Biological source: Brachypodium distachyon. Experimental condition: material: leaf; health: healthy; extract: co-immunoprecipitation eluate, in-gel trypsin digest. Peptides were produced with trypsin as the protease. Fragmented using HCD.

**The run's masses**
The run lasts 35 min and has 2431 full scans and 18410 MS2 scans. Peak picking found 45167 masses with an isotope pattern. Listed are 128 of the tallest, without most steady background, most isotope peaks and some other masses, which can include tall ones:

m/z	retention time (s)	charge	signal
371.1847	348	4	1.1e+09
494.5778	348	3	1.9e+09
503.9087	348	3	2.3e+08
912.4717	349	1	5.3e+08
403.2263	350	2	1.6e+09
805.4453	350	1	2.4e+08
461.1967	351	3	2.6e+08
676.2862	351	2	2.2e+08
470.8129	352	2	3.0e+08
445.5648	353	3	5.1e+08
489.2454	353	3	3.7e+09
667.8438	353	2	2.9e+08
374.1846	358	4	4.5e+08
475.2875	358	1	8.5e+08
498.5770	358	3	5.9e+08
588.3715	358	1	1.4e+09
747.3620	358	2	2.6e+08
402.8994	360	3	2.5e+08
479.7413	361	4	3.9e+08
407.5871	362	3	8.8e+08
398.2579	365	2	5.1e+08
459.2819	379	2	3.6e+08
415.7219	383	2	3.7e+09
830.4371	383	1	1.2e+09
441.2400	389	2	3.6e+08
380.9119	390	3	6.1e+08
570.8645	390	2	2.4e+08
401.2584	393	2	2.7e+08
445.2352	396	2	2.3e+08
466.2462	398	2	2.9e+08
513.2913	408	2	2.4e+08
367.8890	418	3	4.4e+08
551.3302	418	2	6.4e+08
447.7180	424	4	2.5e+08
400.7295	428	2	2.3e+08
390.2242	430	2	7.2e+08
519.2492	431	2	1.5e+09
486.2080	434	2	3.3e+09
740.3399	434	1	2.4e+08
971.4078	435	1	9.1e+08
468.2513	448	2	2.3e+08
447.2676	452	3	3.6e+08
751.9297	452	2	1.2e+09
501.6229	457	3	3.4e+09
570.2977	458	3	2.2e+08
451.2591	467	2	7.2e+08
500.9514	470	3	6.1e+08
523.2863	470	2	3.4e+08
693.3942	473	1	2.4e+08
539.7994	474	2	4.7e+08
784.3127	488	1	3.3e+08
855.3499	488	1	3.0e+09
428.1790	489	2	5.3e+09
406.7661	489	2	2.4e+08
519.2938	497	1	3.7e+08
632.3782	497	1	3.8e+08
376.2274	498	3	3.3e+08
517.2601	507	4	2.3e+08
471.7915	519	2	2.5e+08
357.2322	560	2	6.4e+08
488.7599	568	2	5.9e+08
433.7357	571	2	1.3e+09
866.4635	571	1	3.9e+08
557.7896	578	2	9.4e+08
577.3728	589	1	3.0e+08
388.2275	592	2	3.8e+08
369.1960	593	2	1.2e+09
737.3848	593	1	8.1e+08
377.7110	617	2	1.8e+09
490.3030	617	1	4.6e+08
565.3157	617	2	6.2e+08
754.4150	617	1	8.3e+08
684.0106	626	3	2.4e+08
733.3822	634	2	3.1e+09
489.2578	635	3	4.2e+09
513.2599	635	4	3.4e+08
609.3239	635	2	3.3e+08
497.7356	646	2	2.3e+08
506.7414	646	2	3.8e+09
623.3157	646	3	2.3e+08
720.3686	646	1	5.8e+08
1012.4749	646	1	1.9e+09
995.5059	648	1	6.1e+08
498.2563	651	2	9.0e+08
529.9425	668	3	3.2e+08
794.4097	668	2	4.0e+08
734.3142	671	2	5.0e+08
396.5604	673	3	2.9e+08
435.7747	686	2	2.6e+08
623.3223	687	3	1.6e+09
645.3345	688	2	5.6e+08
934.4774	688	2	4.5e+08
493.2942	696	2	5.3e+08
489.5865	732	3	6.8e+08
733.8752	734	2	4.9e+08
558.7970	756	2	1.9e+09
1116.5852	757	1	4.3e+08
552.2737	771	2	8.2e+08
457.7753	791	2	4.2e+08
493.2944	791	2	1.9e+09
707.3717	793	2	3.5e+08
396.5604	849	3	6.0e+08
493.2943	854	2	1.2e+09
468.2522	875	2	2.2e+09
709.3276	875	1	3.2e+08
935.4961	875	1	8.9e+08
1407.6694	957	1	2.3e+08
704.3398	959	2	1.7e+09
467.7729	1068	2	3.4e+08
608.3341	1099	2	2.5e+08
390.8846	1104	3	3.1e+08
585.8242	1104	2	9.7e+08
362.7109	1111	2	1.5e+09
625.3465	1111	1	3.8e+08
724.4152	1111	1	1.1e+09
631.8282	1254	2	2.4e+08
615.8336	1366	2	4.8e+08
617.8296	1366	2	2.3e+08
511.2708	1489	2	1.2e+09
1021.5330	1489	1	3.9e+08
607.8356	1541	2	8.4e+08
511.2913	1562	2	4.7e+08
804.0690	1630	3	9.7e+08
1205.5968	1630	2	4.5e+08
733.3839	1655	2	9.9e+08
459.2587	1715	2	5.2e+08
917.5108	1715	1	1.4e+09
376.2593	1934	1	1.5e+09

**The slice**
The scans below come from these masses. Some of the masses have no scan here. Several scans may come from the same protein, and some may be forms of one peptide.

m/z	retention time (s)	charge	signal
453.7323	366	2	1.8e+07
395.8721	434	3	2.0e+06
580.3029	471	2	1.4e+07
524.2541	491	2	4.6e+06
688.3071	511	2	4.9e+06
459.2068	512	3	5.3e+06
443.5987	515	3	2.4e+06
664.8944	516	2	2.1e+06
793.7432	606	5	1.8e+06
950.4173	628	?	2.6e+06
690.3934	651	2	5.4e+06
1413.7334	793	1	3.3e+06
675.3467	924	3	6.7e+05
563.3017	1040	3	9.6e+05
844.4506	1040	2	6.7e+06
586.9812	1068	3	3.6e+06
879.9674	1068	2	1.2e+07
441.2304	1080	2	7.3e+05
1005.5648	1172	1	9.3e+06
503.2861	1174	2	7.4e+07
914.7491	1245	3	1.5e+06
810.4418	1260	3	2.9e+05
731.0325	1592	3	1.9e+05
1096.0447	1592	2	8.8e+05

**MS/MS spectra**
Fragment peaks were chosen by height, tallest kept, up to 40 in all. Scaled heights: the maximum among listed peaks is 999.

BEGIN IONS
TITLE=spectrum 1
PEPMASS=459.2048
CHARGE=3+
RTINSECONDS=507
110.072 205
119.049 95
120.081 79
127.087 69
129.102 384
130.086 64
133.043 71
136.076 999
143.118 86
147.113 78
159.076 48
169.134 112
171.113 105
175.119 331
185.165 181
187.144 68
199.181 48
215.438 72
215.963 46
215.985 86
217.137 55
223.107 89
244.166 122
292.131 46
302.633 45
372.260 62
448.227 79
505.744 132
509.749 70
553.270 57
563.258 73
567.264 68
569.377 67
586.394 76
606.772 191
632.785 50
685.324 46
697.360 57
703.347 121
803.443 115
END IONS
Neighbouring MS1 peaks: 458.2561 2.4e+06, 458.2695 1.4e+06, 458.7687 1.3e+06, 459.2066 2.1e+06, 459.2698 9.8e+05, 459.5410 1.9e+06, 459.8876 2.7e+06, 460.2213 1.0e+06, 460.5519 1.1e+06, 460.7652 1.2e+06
Ranked matches:
#1 YSDDRWSYQR (0.99)
Fragment ions:
| m/z | ion |
|---|---|
| 136.076 | imm. Y |
| 175.119 | y1 |
| 606.772 | y9++ |
| 505.744 | y7++ |
| 223.107 | a2 |
| 448.227 | y6++ |
| 563.258 | y8++ |
| 553.270 | y4 |
| 292.131 | internal YQ |

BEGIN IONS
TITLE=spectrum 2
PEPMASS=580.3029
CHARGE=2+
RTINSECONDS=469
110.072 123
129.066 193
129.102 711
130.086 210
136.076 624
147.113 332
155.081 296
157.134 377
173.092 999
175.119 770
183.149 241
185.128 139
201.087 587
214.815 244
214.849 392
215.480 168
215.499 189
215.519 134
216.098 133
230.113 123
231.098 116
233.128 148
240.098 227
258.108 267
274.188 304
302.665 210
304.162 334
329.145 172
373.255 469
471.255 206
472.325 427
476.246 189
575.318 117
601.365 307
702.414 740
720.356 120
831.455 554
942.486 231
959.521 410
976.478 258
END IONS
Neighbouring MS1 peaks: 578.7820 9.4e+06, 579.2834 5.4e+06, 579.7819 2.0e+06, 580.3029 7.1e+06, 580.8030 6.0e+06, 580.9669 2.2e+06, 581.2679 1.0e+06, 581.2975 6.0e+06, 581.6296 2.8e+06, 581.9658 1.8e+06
Ranked matches:
#1 AEQETEVVVR (0.99)
Fragment ions:
| m/z | ion |
|---|---|
| 173.092 | a2 |
| 175.119 | y1 |
| 702.414 | y6 |
| 201.087 | b2 |
| 831.455 | y7 |
| 373.255 | y3 |
| 472.325 | y4 |
| 959.521 | y8 |
| 601.365 | y5 |
| 274.188 | y2 |
| 258.108 | internal EQ |
| 942.486 | y8-NH3 |
| 240.098 | internal EQ-H2O |
| 471.255 | y8-H2O++ |
| 329.145 | b3 |
| 230.113 | internal EQ-CO |
| 231.098 | internal ET |

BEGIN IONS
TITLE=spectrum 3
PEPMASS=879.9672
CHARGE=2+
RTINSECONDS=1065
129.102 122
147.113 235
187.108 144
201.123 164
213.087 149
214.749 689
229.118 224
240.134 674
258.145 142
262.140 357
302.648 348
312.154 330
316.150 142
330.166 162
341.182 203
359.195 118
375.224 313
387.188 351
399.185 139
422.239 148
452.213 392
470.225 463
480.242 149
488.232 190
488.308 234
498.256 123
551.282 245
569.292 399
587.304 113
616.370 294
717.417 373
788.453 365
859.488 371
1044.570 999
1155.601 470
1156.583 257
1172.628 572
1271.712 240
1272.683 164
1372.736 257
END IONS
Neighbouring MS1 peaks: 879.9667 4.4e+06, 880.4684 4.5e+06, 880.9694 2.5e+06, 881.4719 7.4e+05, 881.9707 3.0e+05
Ranked matches:
#1 ASVETVQGQAATGALLDK (0.99)
Fragment ions:
| m/z | ion |
|---|---|
| 1044.570 | y11 |
| 240.134 | b3-H2O |
| 1172.628 | y12 |
| 1155.601 | y12-NH3 |
| 470.225 | b5-H2O |
| 569.292 | b6-H2O |
| 717.417 | y7 |
| 859.488 | y9 |
| 788.453 | y8 |
| 262.140 | y2 |
| 387.188 | b4 |
| 312.154 | internal VET-H2O |
| 375.224 | y3 |
| 616.370 | y6 |
| 1372.736 | y14 |
| 147.113 | y1 |
| 488.308 | y4 |
| 229.118 | internal VE |
| 488.232 | b5 |
| 201.123 | internal TV |
| 330.166 | internal VET |
| 187.108 | internal SV |
| 316.150 | internal SVE |
| 258.145 | b3 |
| 129.102 | y1-H2O |
| 359.195 | a4 |
| 587.304 | b6 |

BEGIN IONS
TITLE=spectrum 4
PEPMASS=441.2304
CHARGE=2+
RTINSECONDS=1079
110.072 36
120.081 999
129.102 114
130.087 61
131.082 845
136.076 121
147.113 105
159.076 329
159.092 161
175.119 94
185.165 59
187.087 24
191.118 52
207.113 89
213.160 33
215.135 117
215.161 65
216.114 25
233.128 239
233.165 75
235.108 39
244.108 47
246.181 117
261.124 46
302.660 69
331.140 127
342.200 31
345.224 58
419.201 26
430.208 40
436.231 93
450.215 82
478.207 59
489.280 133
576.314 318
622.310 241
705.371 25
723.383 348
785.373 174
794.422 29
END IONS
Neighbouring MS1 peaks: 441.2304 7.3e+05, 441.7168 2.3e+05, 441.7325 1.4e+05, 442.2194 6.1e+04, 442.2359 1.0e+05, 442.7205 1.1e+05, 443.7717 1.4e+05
Ranked matches:
#1 SAFSGWVK (0.99)
Fragment ions:
| m/z | ion |
|---|---|
| 120.081 | imm. F |
| 131.082 | a2 |
| 723.383 | y6 |
| 159.076 | b2 |
| 576.314 | y5 |
| 159.092 | imm. W |
| 489.280 | y4 |
| 331.140 | internal SGW |
| 246.181 | y2 |
| 129.102 | y1-H2O |
| 147.113 | y1 |
| 207.113 | internal FS-CO |
| 130.087 | y1-NH3 |
| 478.207 | internal FSGW |
| 244.108 | internal GW |
| 430.208 | internal SGWV |
| 235.108 | internal FS |
| 794.422 | y7 |
| 705.371 | y6-H2O |
| 216.114 | internal GW-CO |

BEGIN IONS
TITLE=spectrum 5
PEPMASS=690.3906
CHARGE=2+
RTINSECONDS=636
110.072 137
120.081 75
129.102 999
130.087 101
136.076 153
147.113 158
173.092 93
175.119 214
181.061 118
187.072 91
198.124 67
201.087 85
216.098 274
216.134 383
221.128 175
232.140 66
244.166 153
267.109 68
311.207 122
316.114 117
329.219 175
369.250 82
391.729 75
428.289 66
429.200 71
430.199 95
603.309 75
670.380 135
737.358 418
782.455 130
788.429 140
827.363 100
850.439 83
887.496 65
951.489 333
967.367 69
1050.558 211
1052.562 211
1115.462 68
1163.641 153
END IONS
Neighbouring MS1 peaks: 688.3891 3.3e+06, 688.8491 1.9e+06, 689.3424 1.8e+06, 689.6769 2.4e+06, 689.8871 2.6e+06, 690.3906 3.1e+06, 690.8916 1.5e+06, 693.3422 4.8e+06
Ranked matches:
#1 SKLVTIPSNTYR as its M+1 isotope (0.99)
Fragment ions:
| m/z | ion |
|---|---|
| 737.358 | y6 |
| 216.134 | b2 |
| 951.489 | y8 |
| 175.119 | y1 |
| 1050.558 | y9 |
| 329.219 | b3 |
| 136.076 | imm. Y |
| 1163.641 | y10 |
| 311.207 | b3-H2O |
| 850.439 | y7 |
| 198.124 | b2-H2O |
| 428.289 | b4 |

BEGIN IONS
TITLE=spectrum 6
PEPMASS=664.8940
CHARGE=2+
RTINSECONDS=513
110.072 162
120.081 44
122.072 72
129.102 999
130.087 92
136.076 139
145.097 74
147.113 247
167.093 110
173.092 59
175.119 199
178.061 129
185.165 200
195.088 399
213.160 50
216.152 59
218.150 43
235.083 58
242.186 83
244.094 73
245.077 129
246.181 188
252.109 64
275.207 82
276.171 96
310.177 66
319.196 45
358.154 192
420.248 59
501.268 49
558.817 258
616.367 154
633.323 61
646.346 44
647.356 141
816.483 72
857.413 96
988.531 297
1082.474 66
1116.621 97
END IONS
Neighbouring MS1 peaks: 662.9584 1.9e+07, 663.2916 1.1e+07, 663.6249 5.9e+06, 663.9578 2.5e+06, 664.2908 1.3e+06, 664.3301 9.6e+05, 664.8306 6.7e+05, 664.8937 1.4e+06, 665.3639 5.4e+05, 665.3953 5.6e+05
Ranked matches:
#1 VLKGDSLPVTTAK (0.99)
Fragment ions:
| m/z | ion |
|---|---|
| 129.102 | y1-H2O |
| 988.531 | y10 |
| 558.817 | y11++ |
| 147.113 | y1 |
| 185.165 | a2 |
| 616.367 | y6 |
| 1116.621 | y11 |
| 130.087 | y1-NH3 |
| 816.483 | y8 |
| 420.248 | y4 |
| 213.160 | b2 |
| 319.196 | y3 |
| 218.150 | y2 |

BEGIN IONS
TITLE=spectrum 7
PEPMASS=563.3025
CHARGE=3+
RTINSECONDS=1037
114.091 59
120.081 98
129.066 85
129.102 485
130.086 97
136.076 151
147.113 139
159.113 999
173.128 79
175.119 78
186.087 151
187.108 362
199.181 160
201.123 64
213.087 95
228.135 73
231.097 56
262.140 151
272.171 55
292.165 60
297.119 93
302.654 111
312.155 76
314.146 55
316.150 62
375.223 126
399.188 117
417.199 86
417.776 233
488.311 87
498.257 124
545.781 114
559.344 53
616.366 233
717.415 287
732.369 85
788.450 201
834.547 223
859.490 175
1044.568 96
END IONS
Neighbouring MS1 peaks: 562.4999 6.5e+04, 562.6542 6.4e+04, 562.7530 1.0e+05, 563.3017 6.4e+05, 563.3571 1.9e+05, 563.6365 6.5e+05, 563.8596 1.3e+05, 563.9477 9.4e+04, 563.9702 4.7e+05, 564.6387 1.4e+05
Relative to scan 3, the neutral mass is about 71.03 Da lighter. The peaks in common include that scan's y2, y3, y4, y6, y7, y8, y9 and y11. Shifted by that mass: that scan's b3 to 187.108 (b2 here), b4 to 316.150 (b3 here), b5 to 417.199 (b4 here).
Ranked matches:
#1 SVETVQGQAATGALLDK (0.99)
Fragment ions:
| m/z | ion |
|---|---|
| 159.113 | a2 |
| 129.102 | y1-H2O |
| 187.108 | b2 |
| 717.415 | y7 |
| 616.366 | y6 |
| 788.450 | y8 |
| 859.490 | y9 |
| 262.140 | y2 |
| 186.087 | internal QG |
| 147.113 | y1 |
| 375.223 | y3 |
| 498.257 | b5-H2O |
| 399.188 | b4-H2O |
| 130.086 | y1-NH3 |
| 1044.568 | y11 |
| 213.087 | internal ET-H2O |
| 488.311 | y4 |
| 417.199 | b4 |
| 129.066 | internal GA |
| 173.128 | internal TV-CO |
| 228.135 | internal VQ |
| 201.123 | internal TV |
| 316.150 | b3 |
| 231.097 | internal ET |
| 314.146 | internal QGQ |
| 559.344 | y5 |

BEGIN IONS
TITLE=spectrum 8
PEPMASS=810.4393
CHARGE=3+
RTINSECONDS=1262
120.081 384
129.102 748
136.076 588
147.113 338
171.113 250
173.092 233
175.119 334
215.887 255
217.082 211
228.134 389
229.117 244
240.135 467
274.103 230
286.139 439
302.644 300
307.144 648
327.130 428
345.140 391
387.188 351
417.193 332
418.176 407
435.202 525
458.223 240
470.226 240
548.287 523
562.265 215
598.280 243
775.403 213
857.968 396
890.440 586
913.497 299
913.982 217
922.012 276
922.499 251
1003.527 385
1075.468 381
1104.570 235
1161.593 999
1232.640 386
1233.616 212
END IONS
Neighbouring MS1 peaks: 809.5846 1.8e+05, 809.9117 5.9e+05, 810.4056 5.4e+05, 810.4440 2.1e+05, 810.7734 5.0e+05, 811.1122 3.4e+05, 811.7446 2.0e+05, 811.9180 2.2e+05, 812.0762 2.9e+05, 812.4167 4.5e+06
Ranked matches:
#1 ASVETVQGQAATGALLDKSVNTIR (0.60)
Fragment ions:
| m/z | ion |
|---|---|
| 240.135 | b3-H2O |
| 857.968 | y17++ |
| 387.188 | b4 |
| 175.119 | y1 |
| 913.497 | y18-NH3++ |
| 922.012 | y18++ |
| 470.226 | b5-H2O |

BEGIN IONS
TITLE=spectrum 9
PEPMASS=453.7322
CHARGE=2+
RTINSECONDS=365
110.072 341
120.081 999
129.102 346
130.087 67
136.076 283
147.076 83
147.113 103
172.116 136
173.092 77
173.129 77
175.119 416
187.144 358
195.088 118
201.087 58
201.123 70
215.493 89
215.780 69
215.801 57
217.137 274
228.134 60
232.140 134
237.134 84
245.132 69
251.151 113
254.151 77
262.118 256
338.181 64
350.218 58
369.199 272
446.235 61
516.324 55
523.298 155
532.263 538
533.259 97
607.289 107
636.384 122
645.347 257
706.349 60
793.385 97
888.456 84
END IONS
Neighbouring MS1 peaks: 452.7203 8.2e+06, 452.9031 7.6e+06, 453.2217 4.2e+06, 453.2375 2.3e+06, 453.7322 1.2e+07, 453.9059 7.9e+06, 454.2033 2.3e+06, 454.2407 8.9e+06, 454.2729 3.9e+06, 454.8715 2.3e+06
Ranked matches:
#1 GGFLYHGR (0.99)
Fragment ions:
| m/z | ion |
|---|---|
| 120.081 | imm. F |
| 532.263 | y4 |
| 175.119 | y1 |
| 110.072 | imm. H |
| 136.076 | imm. Y |
| 369.199 | y3 |
| 645.347 | y5 |
| 262.118 | b3 |
| 232.140 | y2 |
| 195.088 | internal HG |

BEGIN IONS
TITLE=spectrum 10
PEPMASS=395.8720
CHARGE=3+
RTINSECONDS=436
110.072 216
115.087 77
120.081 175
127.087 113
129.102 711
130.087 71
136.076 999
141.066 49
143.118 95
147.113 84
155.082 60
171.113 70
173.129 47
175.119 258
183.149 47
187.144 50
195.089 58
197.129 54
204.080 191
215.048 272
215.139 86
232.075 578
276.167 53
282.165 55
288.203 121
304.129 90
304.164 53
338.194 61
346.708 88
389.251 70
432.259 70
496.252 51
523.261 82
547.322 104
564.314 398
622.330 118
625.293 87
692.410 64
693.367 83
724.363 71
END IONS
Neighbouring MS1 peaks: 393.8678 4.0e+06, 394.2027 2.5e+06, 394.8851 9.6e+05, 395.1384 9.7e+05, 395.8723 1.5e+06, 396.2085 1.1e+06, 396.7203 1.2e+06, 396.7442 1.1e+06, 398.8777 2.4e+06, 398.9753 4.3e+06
Ranked matches:
#1 GPLGHVEYTGR (0.99)
Fragment ions:
| m/z | ion |
|---|---|
| 136.076 | imm. Y |
| 175.119 | y1 |
| 110.072 | imm. H |
| 127.087 | a2 |
| 625.293 | y5 |
| 724.363 | y6 |
| 155.082 | b2 |
| 496.252 | y4 |

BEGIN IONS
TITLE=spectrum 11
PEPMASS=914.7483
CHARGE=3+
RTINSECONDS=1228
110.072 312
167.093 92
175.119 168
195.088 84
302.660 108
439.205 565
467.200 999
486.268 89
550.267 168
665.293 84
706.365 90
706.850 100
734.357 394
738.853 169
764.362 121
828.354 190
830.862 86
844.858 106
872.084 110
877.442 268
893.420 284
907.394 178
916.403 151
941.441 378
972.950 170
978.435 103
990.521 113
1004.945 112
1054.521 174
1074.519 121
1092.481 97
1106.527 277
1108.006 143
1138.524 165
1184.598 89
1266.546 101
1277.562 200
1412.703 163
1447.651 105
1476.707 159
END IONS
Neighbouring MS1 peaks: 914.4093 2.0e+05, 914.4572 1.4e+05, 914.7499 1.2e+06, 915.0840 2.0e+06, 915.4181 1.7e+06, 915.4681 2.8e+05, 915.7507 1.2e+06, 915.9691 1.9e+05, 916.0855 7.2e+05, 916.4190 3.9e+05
Ranked matches:
#1 ANSGHPGLPM[+15.9949]GC[+57.0215]APMGHILYDEVM[+15.9949]R (0.90)
Fragment ions:
| m/z | ion |
|---|---|
| 467.200 | b5 |
| 439.205 | a5 |
| 734.357 | b8 |
| 941.441 | y7 |
| 110.072 | imm. H |
| 893.420 | precursor-CH4SO+++ |
| 1106.527 | y20-CH4SO++ |
| 877.442 | y7-CH4SO |
| 828.354 | y6 |
| 1054.521 | y8 |
| 738.853 | y12++ |
| 175.119 | y1 |
| 550.267 | y4 |
| 1138.524 | y20++ |
| 1412.703 | y12-CH4SO |
| 1476.707 | y12 |
| 764.362 | y6-CH4SO |
| 990.521 | y8-CH4SO |
| 1004.945 | y17++ |
| 844.858 | b17++ |
| 978.435 | b10 |
| 1266.546 | b13 |
| 706.850 | y12-CH4SO++ |
| 167.093 | internal GH-CO |
| 706.365 | a8 |
| 486.268 | y4-CH4SO |
| 665.293 | y5 |
| 195.088 | internal GH |

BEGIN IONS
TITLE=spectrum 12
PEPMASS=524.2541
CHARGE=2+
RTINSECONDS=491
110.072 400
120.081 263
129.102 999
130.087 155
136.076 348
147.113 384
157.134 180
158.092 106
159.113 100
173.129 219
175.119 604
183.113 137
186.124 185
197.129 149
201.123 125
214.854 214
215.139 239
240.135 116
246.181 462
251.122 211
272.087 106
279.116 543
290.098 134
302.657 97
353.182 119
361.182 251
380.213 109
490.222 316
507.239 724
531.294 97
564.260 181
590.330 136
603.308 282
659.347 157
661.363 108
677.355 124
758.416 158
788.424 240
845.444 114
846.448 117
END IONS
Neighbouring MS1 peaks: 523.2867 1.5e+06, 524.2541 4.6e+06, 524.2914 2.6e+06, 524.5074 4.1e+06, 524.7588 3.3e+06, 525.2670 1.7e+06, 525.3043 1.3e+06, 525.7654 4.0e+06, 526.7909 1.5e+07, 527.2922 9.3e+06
Ranked matches:
#1 SSDVQAS[+27.9949]LGR (0.35)
Fragment ions:
| m/z | ion |
|---|---|
| 175.119 | y1 |
| 758.416 | y7 |
| 659.347 | y6 |
| 290.098 | b3 |
| 272.087 | b3-H2O |
| 158.092 | y1-NH3 |
| 531.294 | y5 |

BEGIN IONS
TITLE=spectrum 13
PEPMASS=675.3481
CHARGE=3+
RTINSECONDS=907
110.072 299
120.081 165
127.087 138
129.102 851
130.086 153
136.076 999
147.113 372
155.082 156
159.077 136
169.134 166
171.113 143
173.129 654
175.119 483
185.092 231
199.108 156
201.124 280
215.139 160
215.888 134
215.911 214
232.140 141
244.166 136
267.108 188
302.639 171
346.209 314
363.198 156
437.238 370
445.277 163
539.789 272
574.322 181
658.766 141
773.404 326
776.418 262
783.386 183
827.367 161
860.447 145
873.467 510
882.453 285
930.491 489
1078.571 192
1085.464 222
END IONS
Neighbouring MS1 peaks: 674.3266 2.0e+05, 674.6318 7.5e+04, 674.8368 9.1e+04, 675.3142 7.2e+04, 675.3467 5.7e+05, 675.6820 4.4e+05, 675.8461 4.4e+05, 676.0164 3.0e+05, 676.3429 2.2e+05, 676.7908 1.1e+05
Ranked matches:
#1 SLSKDLEYSAGPTTEVAQK (0.99)
Fragment ions:
| m/z | ion |
|---|---|
| 136.076 | imm. Y |
| 129.102 | y1-H2O |
| 173.129 | a2 |
| 873.467 | y8 |
| 930.491 | y9 |
| 147.113 | y1 |
| 437.238 | y8++ |
| 773.404 | b7 |
| 346.209 | y3 |
| 201.124 | b2 |
| 776.418 | y7 |
| 574.322 | y5 |
| 445.277 | y4 |
| 155.082 | internal GP |
| 199.108 | internal PT |
| 130.086 | y1-NH3 |
| 171.113 | internal VA |
| 127.087 | internal GP-CO |
| 159.077 | internal SA |

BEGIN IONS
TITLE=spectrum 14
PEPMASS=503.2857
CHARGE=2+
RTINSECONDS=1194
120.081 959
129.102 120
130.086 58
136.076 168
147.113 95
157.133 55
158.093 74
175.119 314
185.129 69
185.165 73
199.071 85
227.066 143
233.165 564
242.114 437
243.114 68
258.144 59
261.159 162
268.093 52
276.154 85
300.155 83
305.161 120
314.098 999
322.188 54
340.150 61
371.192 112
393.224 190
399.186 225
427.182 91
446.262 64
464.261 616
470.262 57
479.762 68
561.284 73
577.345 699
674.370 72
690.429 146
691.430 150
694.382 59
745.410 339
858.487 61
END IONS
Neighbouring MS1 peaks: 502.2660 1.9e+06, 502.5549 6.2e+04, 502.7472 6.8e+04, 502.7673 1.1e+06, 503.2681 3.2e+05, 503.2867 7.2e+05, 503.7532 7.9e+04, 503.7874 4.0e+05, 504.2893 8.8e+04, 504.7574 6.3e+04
Ranked matches:
#1 FLAIDAVEK (0.99)
Fragment ions:
| m/z | ion |
|---|---|
| 120.081 | imm. F |
| 233.165 | a2 |
| 745.410 | y7 |
| 261.159 | b2 |
| 129.102 | y1-H2O |
| 371.192 | internal AIDA |
| 147.113 | y1 |
| 276.154 | y2 |
| 300.155 | internal AID |
| 561.284 | y5 |
| 674.370 | y6 |
| 446.262 | y4 |
| 858.487 | y8 |
| 258.144 | y2-H2O |
| 130.086 | y1-NH3 |

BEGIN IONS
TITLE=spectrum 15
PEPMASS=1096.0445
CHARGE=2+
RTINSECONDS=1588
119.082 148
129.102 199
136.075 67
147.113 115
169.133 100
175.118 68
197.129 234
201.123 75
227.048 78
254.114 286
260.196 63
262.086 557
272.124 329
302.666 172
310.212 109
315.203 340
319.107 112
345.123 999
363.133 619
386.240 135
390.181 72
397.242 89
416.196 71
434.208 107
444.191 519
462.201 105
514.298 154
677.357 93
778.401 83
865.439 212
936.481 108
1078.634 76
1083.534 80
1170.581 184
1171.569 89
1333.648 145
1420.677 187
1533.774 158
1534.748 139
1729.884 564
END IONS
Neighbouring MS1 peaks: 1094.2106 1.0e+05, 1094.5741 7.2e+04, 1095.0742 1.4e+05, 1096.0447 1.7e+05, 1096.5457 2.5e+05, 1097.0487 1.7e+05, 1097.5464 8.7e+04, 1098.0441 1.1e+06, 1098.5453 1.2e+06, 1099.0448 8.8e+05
Ranked matches:
#1 TC[+57.0215]TVPVLSYSFASTYGAAPAK (0.99)
Fragment ions:
| m/z | ion |
|---|---|
| 345.123 | b3-H2O |
| 363.133 | b3 |
| 1729.884 | y17 |
| 262.086 | b2 |
| 444.191 | b4-H2O |
| 315.203 | y3 |
| 197.129 | internal VP |
| 865.439 | y9 |
| 129.102 | y1-H2O |
| 1420.677 | y14 |
| 1170.581 | y12 |
| 1533.774 | y15 |
| 514.298 | y6 |
| 1333.648 | y13 |
| 386.240 | y4 |
| 147.113 | y1 |
| 310.212 | internal PVL |
| 936.481 | y10 |
| 434.208 | a4 |
| 462.201 | b4 |
| 169.133 | internal VP-CO |
| 677.357 | y7 |
| 397.242 | internal TVPV |
| 778.401 | y8 |
| 1083.534 | y11 |
| 201.123 | y2-NH3 |
| 136.075 | imm. Y |

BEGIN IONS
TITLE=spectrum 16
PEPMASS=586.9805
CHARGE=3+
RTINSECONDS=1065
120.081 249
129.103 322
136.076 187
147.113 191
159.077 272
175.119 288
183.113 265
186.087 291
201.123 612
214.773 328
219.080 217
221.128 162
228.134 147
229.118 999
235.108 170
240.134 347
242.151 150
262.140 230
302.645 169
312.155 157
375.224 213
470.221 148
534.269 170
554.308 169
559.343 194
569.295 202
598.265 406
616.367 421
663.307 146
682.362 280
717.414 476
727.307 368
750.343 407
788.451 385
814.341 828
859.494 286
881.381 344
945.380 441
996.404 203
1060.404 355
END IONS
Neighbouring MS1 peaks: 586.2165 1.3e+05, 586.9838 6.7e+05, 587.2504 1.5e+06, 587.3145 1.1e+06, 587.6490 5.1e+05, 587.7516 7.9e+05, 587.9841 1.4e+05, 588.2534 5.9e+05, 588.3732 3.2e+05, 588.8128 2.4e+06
Same neutral mass as scan 3, at another charge and at about the same time. Recurring here: scan 3's y1, y2, y3, y6, y7, y8 and y9.
Ranked matches:
#1 ASVETVQGQAATGALLDK (0.99)
Fragment ions:
| m/z | ion |
|---|---|
| 717.414 | y7 |
| 616.367 | y6 |
| 788.451 | y8 |
| 240.134 | b3-H2O |
| 129.103 | y1-H2O |
| 859.494 | y9 |
| 159.077 | b2 |
| 262.140 | y2 |
| 375.224 | y3 |
| 569.295 | b6-H2O |
| 559.343 | y5 |
| 147.113 | y1 |
| 242.151 | internal GAL |
| 470.221 | b5-H2O |

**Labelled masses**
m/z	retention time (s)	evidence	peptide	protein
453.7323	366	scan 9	GGFLYHGR	Large ribosomal subunit protein uL18c (I1GLD7)
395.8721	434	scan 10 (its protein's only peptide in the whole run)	GPLGHVEYTGR	Nitrate reductase (A0A0Q3FHC7) (rests on one peptide)
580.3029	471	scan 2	AEQETEVVVR	Peptide N-acetyl-beta-D-glucosaminyl asparaginase amidase A N-terminal domain-containing protein (I1HJQ7)
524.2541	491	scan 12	SSDVQAS[+27.9949]LGR (only a guess)	Peptide N-acetyl-beta-D-glucosaminyl asparaginase amidase A N-terminal domain-containing protein (I1HJQ7), if the peptide is right
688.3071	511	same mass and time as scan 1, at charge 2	YSDDRWSYQR	Peptide N-acetyl-beta-D-glucosaminyl asparaginase amidase A N-terminal domain-containing protein (I1HJQ7)
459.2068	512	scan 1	YSDDRWSYQR	Peptide N-acetyl-beta-D-glucosaminyl asparaginase amidase A N-terminal domain-containing protein (I1HJQ7)
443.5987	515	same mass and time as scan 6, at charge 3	VLKGDSLPVTTAK	Mg-protoporphyrin IX chelatase (I1H168)
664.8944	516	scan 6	VLKGDSLPVTTAK	Mg-protoporphyrin IX chelatase (I1H168)
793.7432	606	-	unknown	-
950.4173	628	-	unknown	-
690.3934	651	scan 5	SKLVTIPSNTYR as its M+1 isotope	Peptide N-acetyl-beta-D-glucosaminyl asparaginase amidase A N-terminal domain-containing protein (I1HJQ7)
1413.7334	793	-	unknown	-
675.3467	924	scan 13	SLSKDLEYSAGPTTEVAQK	Large ribosomal subunit protein uL18c (I1GLD7)
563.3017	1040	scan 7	SVETVQGQAATGALLDK	transketolase (I1H1V5)
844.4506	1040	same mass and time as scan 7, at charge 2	SVETVQGQAATGALLDK	transketolase (I1H1V5)
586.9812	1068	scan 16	ASVETVQGQAATGALLDK	transketolase (I1H1V5)
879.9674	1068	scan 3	ASVETVQGQAATGALLDK	transketolase (I1H1V5)
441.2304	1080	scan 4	SAFSGWVK	Peptide N-acetyl-beta-D-glucosaminyl asparaginase amidase A N-terminal domain-containing protein (I1HJQ7)
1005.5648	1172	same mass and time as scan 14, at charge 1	FLAIDAVEK	transketolase (I1H1V5)
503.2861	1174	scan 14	FLAIDAVEK	transketolase (I1H1V5)
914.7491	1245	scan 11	ANSGHPGLPM[+15.9949]GC[+57.0215]APMGHILYDEVM[+15.9949]R	transketolase (I1H1V5)
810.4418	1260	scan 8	ASVETVQGQAATGALLDKSVNTIR (uncertain)	transketolase (I1H1V5), if the peptide is right
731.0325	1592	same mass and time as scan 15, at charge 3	TC[+57.0215]TVPVLSYSFASTYGAAPAK	Peptide N-acetyl-beta-D-glucosaminyl asparaginase amidase A N-terminal domain-containing protein (I1HJQ7)
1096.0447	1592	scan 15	TC[+57.0215]TVPVLSYSFASTYGAAPAK	Peptide N-acetyl-beta-D-glucosaminyl asparaginase amidase A N-terminal domain-containing protein (I1HJQ7)

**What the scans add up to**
- Scans 1, 2, 4, 5 and 15: 5 peptides of Peptide N-acetyl-beta-D-glucosaminyl asparaginase amidase A N-terminal domain-containing protein (LOC100827064, I1HJQ7). These scans cover residues 63-83, 249-260, 426-433, 468-477 and 566-575 of its 628 residues. Scan 12 may belong here too.
- Scans 3, 7, 11, 14 and 16: 4 peptides of transketolase (LOC100837200, I1H1V5). These scans cover residues 67-84 and 91-124 of its 741 residues. Scan 8 may belong here too.
- Scans 9 and 13: 2 peptides of Large ribosomal subunit protein uL18c (LOC100822205, I1GLD7). These scans cover residues 107-125 and 147-154 of its 169 residues.